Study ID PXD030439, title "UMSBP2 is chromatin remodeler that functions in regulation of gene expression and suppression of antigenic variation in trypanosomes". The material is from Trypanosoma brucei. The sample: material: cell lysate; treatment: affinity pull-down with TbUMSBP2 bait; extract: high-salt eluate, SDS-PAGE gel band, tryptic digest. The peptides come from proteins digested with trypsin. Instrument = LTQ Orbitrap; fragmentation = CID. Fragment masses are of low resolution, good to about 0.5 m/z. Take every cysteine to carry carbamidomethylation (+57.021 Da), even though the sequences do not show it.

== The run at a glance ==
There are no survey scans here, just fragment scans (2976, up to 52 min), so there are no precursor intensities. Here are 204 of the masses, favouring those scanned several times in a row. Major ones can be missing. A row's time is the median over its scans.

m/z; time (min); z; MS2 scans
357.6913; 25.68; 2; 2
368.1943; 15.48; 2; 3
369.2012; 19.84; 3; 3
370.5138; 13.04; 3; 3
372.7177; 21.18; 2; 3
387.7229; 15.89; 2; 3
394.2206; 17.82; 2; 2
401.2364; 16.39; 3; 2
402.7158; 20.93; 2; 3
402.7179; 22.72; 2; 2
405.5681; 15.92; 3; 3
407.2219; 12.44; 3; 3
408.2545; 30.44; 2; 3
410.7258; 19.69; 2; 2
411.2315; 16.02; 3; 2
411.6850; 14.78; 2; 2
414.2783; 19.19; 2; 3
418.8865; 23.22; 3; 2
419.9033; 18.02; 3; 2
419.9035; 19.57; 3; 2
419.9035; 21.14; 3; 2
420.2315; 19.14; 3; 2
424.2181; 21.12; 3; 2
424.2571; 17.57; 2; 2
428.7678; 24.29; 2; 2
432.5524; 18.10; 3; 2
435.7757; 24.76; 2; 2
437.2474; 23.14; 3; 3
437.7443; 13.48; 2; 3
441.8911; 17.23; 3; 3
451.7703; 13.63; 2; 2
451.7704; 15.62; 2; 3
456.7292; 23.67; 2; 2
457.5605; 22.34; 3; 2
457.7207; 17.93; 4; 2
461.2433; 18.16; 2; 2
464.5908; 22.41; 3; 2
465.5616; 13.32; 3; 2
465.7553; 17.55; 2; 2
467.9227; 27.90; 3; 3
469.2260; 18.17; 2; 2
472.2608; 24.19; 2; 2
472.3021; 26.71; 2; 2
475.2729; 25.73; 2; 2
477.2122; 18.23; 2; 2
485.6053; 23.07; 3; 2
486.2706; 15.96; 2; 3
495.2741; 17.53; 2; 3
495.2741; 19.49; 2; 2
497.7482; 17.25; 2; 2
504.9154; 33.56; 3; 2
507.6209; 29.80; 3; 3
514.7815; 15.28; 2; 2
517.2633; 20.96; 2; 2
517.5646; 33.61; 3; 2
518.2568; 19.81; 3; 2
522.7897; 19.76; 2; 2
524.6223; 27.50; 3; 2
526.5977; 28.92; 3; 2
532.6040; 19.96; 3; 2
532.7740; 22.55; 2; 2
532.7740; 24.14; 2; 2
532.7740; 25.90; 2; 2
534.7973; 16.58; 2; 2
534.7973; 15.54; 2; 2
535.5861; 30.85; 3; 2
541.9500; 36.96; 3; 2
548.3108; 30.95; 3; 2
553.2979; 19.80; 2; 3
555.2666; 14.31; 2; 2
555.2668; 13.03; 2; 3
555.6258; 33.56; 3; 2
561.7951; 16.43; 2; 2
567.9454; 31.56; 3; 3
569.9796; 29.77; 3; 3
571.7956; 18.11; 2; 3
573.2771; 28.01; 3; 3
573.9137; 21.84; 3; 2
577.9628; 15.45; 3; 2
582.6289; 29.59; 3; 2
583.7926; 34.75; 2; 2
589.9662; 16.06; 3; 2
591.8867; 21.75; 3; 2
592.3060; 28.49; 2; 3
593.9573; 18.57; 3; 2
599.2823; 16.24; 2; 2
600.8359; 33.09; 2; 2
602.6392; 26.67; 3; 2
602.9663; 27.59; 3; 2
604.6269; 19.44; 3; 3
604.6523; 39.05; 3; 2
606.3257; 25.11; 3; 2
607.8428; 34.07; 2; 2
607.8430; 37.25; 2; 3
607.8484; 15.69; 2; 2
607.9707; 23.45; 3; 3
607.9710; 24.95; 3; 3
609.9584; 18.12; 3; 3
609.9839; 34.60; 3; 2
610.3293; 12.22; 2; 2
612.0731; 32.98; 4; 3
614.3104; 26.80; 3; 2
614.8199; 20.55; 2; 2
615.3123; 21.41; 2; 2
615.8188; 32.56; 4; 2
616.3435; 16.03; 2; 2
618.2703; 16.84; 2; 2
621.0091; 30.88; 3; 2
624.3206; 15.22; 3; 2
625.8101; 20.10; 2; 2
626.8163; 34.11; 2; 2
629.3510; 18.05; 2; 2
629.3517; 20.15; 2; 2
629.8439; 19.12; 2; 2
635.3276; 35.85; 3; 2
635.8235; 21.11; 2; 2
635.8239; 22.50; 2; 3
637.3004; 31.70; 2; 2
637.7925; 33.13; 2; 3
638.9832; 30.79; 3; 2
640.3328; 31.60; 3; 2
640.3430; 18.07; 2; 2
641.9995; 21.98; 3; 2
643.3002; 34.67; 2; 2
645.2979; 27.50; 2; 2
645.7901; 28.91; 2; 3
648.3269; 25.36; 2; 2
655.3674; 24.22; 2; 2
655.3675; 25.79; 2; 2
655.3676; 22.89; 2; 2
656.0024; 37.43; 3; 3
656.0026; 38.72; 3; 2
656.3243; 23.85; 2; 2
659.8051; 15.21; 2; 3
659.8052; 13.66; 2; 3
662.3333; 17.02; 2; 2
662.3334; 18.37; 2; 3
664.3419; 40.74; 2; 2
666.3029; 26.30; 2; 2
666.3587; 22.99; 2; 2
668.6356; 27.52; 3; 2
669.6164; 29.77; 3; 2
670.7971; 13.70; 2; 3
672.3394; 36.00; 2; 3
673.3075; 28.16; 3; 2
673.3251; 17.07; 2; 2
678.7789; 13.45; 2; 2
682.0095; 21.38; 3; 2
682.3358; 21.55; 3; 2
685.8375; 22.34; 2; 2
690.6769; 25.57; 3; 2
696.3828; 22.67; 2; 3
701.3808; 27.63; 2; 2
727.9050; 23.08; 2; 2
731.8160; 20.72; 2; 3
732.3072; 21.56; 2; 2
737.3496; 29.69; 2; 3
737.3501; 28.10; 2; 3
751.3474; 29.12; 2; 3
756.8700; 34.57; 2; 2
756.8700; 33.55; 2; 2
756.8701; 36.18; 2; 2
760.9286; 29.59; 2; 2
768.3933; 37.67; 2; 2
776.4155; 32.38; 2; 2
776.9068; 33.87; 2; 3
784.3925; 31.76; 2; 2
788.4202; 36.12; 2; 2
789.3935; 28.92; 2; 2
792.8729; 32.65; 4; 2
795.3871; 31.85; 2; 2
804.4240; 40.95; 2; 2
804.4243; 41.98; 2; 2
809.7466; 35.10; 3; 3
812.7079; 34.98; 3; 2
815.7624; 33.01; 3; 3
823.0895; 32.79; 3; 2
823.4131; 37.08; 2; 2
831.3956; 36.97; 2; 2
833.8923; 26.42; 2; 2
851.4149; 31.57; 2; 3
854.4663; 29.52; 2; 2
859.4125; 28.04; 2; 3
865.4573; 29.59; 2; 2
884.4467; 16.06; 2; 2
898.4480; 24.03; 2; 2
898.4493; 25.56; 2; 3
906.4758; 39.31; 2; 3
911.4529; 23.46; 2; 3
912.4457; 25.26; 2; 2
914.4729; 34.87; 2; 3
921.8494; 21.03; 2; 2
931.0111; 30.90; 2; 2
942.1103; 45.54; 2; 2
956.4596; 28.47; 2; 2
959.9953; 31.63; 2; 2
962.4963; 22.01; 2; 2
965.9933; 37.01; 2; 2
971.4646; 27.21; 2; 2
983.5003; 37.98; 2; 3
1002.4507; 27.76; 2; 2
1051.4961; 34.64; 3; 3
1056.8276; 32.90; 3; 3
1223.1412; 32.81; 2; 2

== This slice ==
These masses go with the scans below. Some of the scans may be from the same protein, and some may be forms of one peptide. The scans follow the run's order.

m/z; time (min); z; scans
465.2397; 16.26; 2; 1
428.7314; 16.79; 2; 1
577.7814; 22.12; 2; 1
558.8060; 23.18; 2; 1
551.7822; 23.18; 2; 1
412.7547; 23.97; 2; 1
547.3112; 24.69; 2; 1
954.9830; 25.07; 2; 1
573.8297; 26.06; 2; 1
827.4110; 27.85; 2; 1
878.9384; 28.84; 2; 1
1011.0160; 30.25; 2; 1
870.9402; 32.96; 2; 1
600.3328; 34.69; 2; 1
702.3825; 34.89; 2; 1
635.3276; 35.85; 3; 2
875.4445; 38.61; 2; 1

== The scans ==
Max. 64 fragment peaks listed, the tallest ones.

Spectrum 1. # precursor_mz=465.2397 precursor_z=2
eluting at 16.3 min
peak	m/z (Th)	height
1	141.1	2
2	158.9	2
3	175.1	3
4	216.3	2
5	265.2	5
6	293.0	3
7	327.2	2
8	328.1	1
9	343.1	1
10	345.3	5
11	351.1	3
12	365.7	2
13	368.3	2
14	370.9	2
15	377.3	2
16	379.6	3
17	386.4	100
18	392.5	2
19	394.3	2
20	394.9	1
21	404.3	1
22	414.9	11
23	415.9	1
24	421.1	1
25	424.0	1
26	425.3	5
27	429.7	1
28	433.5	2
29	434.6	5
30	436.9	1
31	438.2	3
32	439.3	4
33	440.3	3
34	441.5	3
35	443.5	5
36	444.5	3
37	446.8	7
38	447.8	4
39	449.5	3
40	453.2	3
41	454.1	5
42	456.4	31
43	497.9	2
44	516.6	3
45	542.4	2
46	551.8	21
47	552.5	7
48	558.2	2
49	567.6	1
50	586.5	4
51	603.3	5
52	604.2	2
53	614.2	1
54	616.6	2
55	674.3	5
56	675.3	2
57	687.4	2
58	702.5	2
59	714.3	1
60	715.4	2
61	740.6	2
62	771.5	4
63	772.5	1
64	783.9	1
Assignment: TGPAEEVAR 99%
Fragment annotation: 386.4 -> y(7)²⁺ | 456.4 -> precursor-H2O²⁺ | 414.9 -> y(8)²⁺ | 345.3 -> y(3) | 603.3 -> y(5) | 674.3 -> y(6) | 771.5 -> y(7) | 438.2 -> b(5)-H2O | 175.1 -> y(1) | 327.2 -> b(4) | 604.2 -> y(5) 13C | 675.3 -> y(6) 13C | 772.5 -> y(7) 13C

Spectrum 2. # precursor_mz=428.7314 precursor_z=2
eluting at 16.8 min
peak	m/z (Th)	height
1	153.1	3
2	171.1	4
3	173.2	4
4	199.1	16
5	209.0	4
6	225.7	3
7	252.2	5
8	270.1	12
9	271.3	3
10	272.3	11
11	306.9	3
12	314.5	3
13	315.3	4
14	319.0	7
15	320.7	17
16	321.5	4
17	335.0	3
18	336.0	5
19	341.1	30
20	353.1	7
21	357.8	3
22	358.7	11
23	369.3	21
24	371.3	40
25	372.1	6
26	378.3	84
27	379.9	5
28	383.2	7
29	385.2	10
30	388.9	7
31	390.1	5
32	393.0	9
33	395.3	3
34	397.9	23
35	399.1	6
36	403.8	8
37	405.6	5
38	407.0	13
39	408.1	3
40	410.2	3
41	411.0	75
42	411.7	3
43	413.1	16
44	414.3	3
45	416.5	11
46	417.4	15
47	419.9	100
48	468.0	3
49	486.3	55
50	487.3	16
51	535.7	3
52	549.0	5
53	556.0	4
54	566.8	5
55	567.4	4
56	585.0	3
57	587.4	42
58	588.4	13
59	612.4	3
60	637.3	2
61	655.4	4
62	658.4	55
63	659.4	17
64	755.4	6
Assignment: TPATDVPR 99%
Fragment annotation: 419.9 -> precursor-H2O²⁺ | 378.3 -> y(7)²⁺ | 486.3 -> y(4) | 658.4 -> y(6) | 587.4 -> y(5) | 371.3 -> y(3) or b(4) | 369.3 -> y(7)-H2O²⁺ | 659.4 -> y(6) 13C | 320.7 -> y(6)-H2O²⁺ | 199.1 -> b(2) | 487.3 -> y(4) 13C | 588.4 -> y(5) 13C | 270.1 -> b(3) | 272.3 -> y(2) | 755.4 -> y(7) | 252.2 -> b(3)-H2O | 567.4 -> b(6)-H2O | 171.1 -> a(2)

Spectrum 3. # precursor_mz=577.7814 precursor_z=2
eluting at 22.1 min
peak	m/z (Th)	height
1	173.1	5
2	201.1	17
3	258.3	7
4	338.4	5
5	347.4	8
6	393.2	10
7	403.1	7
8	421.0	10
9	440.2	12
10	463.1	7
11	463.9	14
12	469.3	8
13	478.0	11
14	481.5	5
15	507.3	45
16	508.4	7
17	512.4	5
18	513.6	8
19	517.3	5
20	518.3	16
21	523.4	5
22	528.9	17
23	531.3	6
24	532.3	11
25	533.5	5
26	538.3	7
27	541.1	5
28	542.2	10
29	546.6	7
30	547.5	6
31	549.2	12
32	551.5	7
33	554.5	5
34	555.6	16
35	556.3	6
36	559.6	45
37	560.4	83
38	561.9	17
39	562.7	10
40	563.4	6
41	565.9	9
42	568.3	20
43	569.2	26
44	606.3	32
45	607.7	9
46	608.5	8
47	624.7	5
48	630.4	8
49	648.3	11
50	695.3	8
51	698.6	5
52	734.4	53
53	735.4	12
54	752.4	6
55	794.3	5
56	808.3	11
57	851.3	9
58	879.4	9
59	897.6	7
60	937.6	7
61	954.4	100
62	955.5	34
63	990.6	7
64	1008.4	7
Assignment: AEGYQVCSIK 99%
Fragment annotation: 954.4 -> y(8) | 734.4 -> y(6) | 507.3 -> y(4) | 955.5 -> y(8) 13C | 606.3 -> y(5) | 201.1 -> b(2) | 549.2 -> b(5) | 735.4 -> y(6) 13C | 440.2 -> y(7)-H2O²⁺ | 648.3 -> b(6) | 808.3 -> b(7) | 478.0 -> y(8)²⁺ | 542.2 -> y(9)²⁺ | 393.2 -> a(4) | 879.4 -> y(7)-H2O | 347.4 -> y(3) | 630.4 -> b(6)-H2O | 1008.4 -> b(9) | 897.6 -> y(7) | 508.4 -> y(4) 13C | 403.1 -> b(4)-H2O | 531.3 -> b(5)-H2O | 173.1 -> a(2)

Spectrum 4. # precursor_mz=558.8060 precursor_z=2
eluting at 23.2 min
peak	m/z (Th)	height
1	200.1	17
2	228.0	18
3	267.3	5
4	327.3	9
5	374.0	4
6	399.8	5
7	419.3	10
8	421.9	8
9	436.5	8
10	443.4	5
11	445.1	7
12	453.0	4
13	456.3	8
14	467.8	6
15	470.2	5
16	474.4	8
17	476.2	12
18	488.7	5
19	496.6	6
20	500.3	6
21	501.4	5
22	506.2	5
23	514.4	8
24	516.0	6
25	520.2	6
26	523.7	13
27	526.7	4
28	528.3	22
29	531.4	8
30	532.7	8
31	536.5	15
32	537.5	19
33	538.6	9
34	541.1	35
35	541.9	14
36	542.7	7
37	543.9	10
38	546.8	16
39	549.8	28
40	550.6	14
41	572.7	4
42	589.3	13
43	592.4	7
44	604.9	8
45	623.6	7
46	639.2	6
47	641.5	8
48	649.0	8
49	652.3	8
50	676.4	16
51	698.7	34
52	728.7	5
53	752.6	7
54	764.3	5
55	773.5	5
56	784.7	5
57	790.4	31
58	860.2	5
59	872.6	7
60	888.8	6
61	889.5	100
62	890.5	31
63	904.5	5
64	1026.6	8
Assignment: NIVNSLGANSK 99%
Fragment annotation: 889.5 -> y(9) | 790.4 -> y(8) | 890.5 -> y(9) 13C | 549.8 -> precursor-H2O²⁺ | 528.3 -> b(5) | 228.0 -> b(2) | 200.1 -> a(2) | 676.4 -> y(7) | 589.3 -> y(6) | 476.2 -> y(5) | 419.3 -> y(4) | 327.3 -> b(3) | 872.6 -> y(9)-NH3 | 500.3 -> a(5) | 773.5 -> y(8)-NH3

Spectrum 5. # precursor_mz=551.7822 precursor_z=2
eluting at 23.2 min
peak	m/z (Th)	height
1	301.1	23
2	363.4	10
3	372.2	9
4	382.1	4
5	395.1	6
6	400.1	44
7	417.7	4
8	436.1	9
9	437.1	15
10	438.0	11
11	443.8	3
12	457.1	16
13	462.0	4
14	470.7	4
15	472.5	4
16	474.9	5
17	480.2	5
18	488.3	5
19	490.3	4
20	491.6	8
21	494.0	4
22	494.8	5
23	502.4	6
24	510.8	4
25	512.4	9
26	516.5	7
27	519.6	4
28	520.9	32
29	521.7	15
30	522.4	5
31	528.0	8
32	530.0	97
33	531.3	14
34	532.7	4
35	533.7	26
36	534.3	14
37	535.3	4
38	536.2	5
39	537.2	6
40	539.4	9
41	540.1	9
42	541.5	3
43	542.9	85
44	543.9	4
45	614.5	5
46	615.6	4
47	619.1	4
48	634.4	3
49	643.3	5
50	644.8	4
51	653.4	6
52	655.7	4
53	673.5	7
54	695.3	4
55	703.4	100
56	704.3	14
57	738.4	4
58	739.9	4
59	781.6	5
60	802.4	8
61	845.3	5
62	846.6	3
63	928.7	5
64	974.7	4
Assignment: DNAVPFQSPK 90%
Fragment annotation: 703.4 -> y(6) | 542.9 -> precursor-H2O²⁺ | 400.1 -> b(4) | 301.1 -> b(3) | 437.1 -> y(8)²⁺ | 704.3 -> y(6) 13C | 372.2 -> a(4) | 802.4 -> y(7) | 480.2 -> b(5)-NH3 | 382.1 -> b(4)-H2O

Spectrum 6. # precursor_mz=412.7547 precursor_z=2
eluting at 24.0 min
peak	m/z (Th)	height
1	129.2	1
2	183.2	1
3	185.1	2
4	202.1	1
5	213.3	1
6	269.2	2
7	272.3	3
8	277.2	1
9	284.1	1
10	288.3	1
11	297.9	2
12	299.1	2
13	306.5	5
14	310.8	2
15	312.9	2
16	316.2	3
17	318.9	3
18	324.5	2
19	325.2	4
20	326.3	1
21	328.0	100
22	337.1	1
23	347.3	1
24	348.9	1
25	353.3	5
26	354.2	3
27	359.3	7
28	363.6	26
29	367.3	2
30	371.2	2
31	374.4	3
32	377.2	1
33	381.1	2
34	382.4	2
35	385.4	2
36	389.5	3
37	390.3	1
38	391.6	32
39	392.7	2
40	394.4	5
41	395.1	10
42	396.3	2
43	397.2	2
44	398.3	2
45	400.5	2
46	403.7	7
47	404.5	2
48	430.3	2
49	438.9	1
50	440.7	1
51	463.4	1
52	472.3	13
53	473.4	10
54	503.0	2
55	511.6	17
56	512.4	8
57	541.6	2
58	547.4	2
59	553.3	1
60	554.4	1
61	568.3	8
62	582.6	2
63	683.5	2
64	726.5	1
Assignment: unidentified

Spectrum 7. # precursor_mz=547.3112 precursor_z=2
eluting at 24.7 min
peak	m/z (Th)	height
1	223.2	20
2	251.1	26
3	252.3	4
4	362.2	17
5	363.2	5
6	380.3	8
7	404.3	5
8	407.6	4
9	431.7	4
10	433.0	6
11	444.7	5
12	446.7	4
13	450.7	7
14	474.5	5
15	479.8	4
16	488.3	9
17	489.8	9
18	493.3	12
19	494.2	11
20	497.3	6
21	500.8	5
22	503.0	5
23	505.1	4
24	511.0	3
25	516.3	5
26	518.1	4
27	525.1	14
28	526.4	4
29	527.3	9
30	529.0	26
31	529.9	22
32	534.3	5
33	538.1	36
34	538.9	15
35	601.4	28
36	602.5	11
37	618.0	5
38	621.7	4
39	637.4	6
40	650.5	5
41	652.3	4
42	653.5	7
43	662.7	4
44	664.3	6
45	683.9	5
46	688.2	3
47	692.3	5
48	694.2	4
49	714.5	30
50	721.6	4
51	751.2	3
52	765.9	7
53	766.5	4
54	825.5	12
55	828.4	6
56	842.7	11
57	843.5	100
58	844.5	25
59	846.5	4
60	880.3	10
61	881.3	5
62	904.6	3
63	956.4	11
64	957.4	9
Assignment: HIEIGAALNR 99%
Fragment annotation: 843.5 -> y(8) | 538.1 -> precursor-H2O²⁺ | 714.5 -> y(7) | 601.4 -> y(6) | 251.1 -> b(2) | 844.5 -> y(8) 13C | 223.2 -> a(2) | 362.2 -> b(3)-H2O | 493.3 -> b(4) | 825.5 -> y(8)-H2O | 602.5 -> y(6) 13C | 956.4 -> y(9) | 527.3 -> y(5)-NH3 | 380.3 -> b(3)

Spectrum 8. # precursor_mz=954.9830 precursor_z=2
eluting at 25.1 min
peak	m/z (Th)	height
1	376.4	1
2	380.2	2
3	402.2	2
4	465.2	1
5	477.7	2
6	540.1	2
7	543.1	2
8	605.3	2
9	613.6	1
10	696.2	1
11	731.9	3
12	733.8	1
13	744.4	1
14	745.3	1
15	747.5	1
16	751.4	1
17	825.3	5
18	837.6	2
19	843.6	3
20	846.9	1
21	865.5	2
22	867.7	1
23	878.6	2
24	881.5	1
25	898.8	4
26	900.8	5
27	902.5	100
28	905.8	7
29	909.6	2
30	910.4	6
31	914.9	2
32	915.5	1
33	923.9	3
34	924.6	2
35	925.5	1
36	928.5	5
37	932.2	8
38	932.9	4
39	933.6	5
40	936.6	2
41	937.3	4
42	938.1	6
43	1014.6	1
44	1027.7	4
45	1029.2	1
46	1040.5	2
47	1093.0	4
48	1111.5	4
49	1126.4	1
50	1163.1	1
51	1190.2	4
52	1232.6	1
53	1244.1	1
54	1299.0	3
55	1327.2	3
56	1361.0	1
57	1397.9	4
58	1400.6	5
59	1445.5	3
Assignment: unassigned

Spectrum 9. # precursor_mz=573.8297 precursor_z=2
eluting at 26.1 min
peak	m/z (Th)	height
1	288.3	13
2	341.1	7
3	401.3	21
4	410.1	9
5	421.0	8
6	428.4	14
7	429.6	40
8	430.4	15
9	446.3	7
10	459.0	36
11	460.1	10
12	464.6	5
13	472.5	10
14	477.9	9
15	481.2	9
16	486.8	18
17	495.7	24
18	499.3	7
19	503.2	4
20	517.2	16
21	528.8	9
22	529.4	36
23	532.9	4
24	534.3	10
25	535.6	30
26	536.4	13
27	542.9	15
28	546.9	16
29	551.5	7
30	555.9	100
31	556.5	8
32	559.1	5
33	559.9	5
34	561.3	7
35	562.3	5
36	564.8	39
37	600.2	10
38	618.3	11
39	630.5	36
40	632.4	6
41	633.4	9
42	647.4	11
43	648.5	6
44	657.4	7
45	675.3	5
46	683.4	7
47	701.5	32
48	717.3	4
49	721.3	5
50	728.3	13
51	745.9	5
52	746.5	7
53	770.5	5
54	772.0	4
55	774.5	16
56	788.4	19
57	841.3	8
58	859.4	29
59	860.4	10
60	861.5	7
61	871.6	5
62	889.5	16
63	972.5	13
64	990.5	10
Assignment: GVTTSATGALLR 99%
Fragment annotation: 564.8 -> precursor-H2O²⁺ | 529.4 -> y(5) | 630.5 -> y(6) | 701.5 -> y(7) | 859.4 -> b(10) | 495.7 -> y(10)²⁺ | 401.3 -> y(3) | 788.4 -> y(8) | 889.5 -> y(9) | 517.2 -> b(6) | 428.4 -> b(5)-H2O | 972.5 -> b(11) | 728.3 -> b(9)-H2O | 288.3 -> y(2) | 618.3 -> b(7) | 600.2 -> b(7)-H2O | 860.4 -> b(10) 13C | 472.5 -> y(4) | 990.5 -> y(10) | 446.3 -> b(5) | 341.1 -> b(4)-H2O | 499.3 -> b(6)-H2O | 746.5 -> b(9) | 683.4 -> y(7)-H2O | 657.4 -> b(8)-H2O | 770.5 -> y(8)-H2O | 871.6 -> y(9)-H2O | 675.3 -> b(8)

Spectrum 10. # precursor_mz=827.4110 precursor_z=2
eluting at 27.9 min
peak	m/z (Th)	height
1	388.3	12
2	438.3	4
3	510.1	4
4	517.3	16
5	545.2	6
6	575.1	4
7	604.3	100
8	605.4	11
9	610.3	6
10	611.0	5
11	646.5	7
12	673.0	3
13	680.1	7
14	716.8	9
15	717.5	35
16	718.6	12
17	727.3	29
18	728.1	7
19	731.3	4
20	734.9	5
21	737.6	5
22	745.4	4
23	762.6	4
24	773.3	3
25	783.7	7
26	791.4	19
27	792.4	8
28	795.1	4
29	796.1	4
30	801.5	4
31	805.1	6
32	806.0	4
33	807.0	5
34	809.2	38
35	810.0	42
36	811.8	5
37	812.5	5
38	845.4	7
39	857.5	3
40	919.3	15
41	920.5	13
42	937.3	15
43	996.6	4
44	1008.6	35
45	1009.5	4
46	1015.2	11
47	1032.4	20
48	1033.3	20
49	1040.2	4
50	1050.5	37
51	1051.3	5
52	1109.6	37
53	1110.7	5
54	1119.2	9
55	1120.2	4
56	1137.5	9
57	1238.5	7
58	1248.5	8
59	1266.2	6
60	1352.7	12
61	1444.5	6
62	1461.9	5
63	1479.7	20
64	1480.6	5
Assignment: SLTNETYQISENVR 99%
Fragment annotation: 604.3 -> y(5) | 809.2 -> b(7) | 1050.5 -> b(9) | 1109.6 -> y(9) | 717.5 -> y(6) | 1008.6 -> y(8) | 727.3 -> y(12)²⁺ | 1032.4 -> b(9)-H2O | 1479.7 -> b(13) | 791.4 -> b(7)-H2O | 517.3 -> y(4) | 919.3 -> b(8)-H2O | 937.3 -> b(8) | 388.3 -> y(3) | 718.6 -> y(6) 13C | 1352.7 -> y(11) | 605.4 -> y(5) 13C | 1137.5 -> b(10) | 1248.5 -> b(11)-H2O | 845.4 -> y(7) | 646.5 -> b(6) | 545.2 -> b(5) | 1110.7 -> y(9) 13C | 1051.3 -> b(9) 13C | 1480.6 -> b(13) 13C | 1009.5 -> y(8) 13C

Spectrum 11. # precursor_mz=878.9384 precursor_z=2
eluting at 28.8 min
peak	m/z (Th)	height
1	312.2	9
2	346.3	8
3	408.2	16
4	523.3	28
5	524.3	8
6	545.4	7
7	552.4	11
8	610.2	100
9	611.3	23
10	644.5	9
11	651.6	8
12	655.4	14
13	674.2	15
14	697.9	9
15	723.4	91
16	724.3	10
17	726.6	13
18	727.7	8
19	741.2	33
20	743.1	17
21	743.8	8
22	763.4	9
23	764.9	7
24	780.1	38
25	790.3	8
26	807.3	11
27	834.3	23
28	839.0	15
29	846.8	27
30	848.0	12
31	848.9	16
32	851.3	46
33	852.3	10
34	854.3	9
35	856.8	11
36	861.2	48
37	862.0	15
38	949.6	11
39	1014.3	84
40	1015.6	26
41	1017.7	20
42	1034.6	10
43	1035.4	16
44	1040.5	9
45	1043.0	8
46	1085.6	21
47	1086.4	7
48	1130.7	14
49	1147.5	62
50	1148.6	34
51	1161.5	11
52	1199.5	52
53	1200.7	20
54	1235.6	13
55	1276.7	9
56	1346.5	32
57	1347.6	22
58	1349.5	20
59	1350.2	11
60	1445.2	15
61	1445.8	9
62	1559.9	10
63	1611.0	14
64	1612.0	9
Assignment: VVLVM[+15.9949]NAYQISDCTK 99%
Fragment annotation: 610.2 -> y(5) | 723.4 -> y(6) | 1014.3 -> y(8) | 1147.5 -> b(10) | 1199.5 -> y(10) | 851.3 -> y(7) | 780.1 -> y(13)²⁺ | 1148.6 -> b(10) 13C | 1346.5 -> y(11) | 523.3 -> y(4) | 834.3 -> y(7)-NH3 | 611.3 -> y(5) 13C | 1347.6 -> y(11) 13C | 1085.6 -> y(9) | 1349.5 -> b(12) | 1200.7 -> y(10) 13C | 408.2 -> y(3) | 655.4 -> b(6)-NH3 | 1130.7 -> b(10)-NH3 | 1034.6 -> b(9) | 724.3 -> y(6) 13C | 852.3 -> y(7) 13C | 644.5 -> a(6) | 1445.8 -> y(12) | 312.2 -> b(3) | 524.3 -> y(4) 13C

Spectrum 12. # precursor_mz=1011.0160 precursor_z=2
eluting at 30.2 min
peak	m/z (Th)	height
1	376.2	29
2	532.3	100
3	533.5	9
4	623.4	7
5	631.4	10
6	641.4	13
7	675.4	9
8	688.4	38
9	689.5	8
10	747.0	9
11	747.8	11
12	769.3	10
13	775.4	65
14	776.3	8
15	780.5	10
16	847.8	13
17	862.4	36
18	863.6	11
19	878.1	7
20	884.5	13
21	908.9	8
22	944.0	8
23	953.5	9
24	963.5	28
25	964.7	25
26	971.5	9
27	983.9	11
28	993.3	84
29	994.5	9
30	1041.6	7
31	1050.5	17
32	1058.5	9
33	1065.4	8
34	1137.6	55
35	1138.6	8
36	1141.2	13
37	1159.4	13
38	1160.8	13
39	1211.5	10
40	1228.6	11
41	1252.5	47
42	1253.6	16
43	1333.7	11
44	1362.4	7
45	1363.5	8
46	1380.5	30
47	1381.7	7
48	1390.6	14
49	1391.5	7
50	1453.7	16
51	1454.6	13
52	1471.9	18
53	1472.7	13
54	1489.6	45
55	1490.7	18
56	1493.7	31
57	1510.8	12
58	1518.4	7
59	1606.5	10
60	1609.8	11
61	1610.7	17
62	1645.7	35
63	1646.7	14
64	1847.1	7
Assignment: LVDSLLQDSSTSSGVGVGGSR 99%
Fragment annotation: 532.3 -> y(6) | 775.4 -> y(9) | 1137.6 -> y(13) | 1252.5 -> y(14) | 1489.6 -> b(15) | 688.4 -> y(8) | 862.4 -> y(10) | 1645.7 -> b(17) | 1493.7 -> y(16) | 1380.5 -> y(15) | 376.2 -> y(4) | 963.5 -> y(11) | 1490.7 -> b(15) 13C | 1050.5 -> y(12) | 1253.6 -> y(14) 13C | 1390.6 -> b(14) | 1646.7 -> b(17) 13C | 1159.4 -> b(11) | 884.5 -> b(8) | 641.4 -> b(6) | 1333.7 -> b(13) | 863.6 -> y(10) 13C | 1228.6 -> b(12)-H2O | 747.8 -> y(16)²⁺ | 631.4 -> y(7) | 769.3 -> b(7) | 533.5 -> y(6) 13C | 953.5 -> b(9)-H2O | 1058.5 -> b(10) | 971.5 -> b(9) | 689.5 -> y(8) 13C | 776.3 -> y(9) 13C | 1363.5 -> y(15)-NH3 | 1138.6 -> y(13) 13C | 623.4 -> b(6)-H2O | 1391.5 -> b(14) 13C | 1041.6 -> b(10)-NH3 | 1381.7 -> y(15) 13C

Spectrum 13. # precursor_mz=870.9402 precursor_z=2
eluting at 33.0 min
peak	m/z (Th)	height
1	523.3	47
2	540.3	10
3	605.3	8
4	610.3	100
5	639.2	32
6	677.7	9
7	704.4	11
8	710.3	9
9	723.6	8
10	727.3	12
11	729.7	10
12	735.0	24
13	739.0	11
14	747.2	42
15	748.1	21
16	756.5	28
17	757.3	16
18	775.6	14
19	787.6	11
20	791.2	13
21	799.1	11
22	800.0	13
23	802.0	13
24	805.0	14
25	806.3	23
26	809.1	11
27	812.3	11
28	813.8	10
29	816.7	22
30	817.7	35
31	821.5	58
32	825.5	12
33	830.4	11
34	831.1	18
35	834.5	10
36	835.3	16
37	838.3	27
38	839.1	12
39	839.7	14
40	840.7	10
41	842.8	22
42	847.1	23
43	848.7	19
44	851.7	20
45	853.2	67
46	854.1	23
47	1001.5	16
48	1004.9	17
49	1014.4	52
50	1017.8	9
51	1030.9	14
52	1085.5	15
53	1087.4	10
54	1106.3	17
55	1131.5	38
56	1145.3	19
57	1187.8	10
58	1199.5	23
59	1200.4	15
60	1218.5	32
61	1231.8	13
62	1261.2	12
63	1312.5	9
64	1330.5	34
Compared with scan 11, the neutral mass is about 16.00 Da lighter. Recurring here: scan 11's y(4), y(5), y(8), y(9) and y(10). Shifted by that mass: scan 11's b(10) to 1131.5, y(11) to 1330.5.
Assignment: VVLVMNAYQISDCTK 99%
Fragment annotation: 610.3 -> y(5) | 821.5 -> y(14)²⁺ | 1014.4 -> y(8) | 523.3 -> y(4) | 1131.5 -> b(10) | 1330.5 -> y(11) | 639.2 -> b(6)-NH3 | 1218.5 -> b(11) | 1199.5 -> y(10) | 1001.5 -> b(9)-NH3 | 1200.4 -> y(10) 13C | 1085.5 -> y(9) | 727.3 -> b(7)

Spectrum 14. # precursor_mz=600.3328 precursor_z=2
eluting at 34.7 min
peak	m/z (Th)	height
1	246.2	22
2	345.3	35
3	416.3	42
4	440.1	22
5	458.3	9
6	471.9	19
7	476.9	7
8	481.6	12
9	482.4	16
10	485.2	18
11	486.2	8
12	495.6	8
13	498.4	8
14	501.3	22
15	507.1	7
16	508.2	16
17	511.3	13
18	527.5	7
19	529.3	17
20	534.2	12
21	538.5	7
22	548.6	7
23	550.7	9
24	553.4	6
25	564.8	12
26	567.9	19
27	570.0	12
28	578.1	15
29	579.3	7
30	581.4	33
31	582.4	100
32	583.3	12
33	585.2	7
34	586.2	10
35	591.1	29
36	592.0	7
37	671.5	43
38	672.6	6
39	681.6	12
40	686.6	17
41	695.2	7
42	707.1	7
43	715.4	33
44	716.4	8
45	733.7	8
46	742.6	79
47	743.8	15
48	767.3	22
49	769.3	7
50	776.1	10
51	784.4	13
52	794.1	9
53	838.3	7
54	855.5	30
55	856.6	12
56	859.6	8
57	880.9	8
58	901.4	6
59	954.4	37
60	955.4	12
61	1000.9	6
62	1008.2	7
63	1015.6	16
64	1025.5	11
Assignment: ALNDALWAVAR 98%
Fragment annotation: 416.3 -> y(4) | 954.4 -> b(9) | 345.3 -> y(3) | 581.4 -> b(6)-NH3 | 715.4 -> y(6) | 855.5 -> b(8) | 246.2 -> y(2) | 767.3 -> b(7)-NH3 | 485.2 -> b(5) | 508.2 -> y(9)²⁺ | 1015.6 -> y(9) | 784.4 -> b(7) | 856.6 -> b(8) 13C | 955.4 -> b(9) 13C | 1025.5 -> b(10) | 716.4 -> y(6) 13C | 486.2 -> b(5) 13C | 769.3 -> y(7)-NH3 | 585.2 -> y(5)-NH3 | 838.3 -> b(8)-NH3 | 901.4 -> y(8)

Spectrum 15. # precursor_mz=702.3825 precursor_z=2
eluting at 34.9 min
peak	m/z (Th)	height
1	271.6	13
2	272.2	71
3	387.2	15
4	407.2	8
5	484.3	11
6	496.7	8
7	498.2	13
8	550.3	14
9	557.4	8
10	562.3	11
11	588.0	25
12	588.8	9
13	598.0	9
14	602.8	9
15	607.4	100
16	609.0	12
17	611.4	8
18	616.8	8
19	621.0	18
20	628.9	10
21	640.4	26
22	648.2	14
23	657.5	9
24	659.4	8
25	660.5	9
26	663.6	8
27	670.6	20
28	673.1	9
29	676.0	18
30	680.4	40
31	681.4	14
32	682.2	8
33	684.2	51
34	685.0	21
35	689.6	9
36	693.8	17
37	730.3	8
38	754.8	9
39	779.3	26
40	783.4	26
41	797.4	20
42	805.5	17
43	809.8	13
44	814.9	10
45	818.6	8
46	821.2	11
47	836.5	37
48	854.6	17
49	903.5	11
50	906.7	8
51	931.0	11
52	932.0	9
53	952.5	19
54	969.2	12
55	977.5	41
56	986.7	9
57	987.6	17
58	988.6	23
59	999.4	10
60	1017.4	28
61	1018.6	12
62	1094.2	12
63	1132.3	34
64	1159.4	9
Assignment: AELLATVVGYDPR 98%
Fragment annotation: 607.4 -> y(5) | 272.2 -> y(2) | 977.5 -> y(9) | 680.4 -> b(7)-H2O | 836.5 -> b(9)-H2O | 1132.3 -> b(11) | 1017.4 -> b(10) | 797.4 -> b(8) | 854.6 -> b(9) | 805.5 -> y(7) | 387.2 -> y(3) | 550.3 -> y(4) | 681.4 -> b(7)-H2O 13C | 498.2 -> b(5) | 1018.6 -> b(10) 13C | 906.7 -> y(8)

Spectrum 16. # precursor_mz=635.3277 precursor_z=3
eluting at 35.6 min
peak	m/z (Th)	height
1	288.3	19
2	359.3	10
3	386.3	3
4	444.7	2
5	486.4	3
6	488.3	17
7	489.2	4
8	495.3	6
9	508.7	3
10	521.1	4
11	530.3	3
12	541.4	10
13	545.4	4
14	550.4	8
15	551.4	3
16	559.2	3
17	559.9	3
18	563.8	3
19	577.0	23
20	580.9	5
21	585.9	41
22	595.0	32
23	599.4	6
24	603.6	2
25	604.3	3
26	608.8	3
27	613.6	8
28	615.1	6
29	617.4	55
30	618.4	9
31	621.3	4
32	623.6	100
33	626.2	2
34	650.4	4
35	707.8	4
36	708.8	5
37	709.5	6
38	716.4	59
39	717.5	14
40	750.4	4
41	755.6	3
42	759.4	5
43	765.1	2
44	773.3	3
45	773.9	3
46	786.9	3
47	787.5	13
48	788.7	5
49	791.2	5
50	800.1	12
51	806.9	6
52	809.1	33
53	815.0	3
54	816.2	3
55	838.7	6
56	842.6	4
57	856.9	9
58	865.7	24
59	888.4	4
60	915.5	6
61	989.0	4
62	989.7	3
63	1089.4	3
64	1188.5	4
Assignment: not identified

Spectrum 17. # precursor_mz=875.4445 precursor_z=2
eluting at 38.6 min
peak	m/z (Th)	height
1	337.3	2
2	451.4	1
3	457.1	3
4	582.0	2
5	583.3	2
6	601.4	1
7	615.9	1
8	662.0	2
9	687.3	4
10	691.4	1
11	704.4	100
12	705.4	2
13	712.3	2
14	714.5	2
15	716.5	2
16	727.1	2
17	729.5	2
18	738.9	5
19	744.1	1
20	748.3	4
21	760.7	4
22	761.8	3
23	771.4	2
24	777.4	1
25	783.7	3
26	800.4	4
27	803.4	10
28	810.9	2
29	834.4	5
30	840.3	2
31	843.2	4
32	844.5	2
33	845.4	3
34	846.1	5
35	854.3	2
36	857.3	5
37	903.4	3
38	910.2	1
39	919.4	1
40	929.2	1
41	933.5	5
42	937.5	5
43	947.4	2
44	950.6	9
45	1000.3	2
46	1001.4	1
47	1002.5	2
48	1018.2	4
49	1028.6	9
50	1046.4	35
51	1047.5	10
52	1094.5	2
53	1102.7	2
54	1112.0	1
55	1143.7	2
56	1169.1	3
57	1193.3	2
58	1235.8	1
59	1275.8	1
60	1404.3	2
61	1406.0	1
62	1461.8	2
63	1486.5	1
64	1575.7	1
Assignment: ALLGCDGIFVPGGFGNR 99%
Fragment annotation: 704.4 -> y(7) | 1046.4 -> b(10) | 803.4 -> y(8) | 1047.5 -> b(10) 13C | 950.6 -> y(9) | 1028.6 -> b(10)-H2O | 933.5 -> y(9)-NH3 | 800.4 -> b(8) | 783.7 -> y(15)²⁺ | 947.4 -> b(9) | 1143.7 -> b(11) | 727.1 -> y(14)²⁺ | 1461.8 -> b(15) | 705.4 -> y(7) 13C

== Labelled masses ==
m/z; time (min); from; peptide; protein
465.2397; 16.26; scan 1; TGPAEEVAR; Sec1 family transport protein, putative (Q38FX1)
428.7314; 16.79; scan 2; TPATDVPR; CTP synthase (Q4GZ95)
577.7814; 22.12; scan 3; AEGYQVCSIK; CTP synthase (Q4GZ95)
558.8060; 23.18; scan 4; NIVNSLGANSK; Sec1 family transport protein, putative (Q38FX1)
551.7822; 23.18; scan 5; DNAVPFQSPK; Tb03.30P12.70
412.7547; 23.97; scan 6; unassigned; -
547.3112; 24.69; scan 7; HIEIGAALNR; Tb03.30P12.70
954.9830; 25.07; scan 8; unassigned; -
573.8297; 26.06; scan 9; GVTTSATGALLR; CTP synthase (Q4GZ95)
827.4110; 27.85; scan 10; SLTNETYQISENVR; Tb03.30P12.70
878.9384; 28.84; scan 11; VVLVM[+15.9949]NAYQISDCTK; Tb03.30P12.70
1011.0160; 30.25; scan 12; LVDSLLQDSSTSSGVGVGGSR; Sec1 family transport protein, putative (Q38FX1)
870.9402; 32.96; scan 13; VVLVMNAYQISDCTK; Tb03.30P12.70
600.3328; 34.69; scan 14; ALNDALWAVAR; T-complex protein 1 subunit alpha (Q381B0)
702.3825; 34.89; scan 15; AELLATVVGYDPR; Sec1 family transport protein, putative (Q38FX1)
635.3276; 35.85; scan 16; unassigned; -
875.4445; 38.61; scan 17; ALLGCDGIFVPGGFGNR; CTP synthase (Q4GZ95)

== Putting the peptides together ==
- Scans 1, 4, 12 and 15: 4 peptides of Sec1 family transport protein, putative (Tb09.160.0680, Q38FX1). These scans cover residues 219-227, 500-510, 518-538 and 547-559 of its 627 residues.
- Scans 2, 3, 9 and 17: 4 peptides of CTP synthase (TB927.1.1240, Q4GZ95). These scans cover residues 42-63, 299-306 and 380-396 of its 589 residues.
- Scans 5, 7, 10, 11 and 13: 4 peptides of Mitochondrial RNA binding complex 1 subunit (Tb03.30P12.70, Q57ZF2). These scans cover residues 71-84, 275-284, 469-483 and 648-657 of its 668 residues.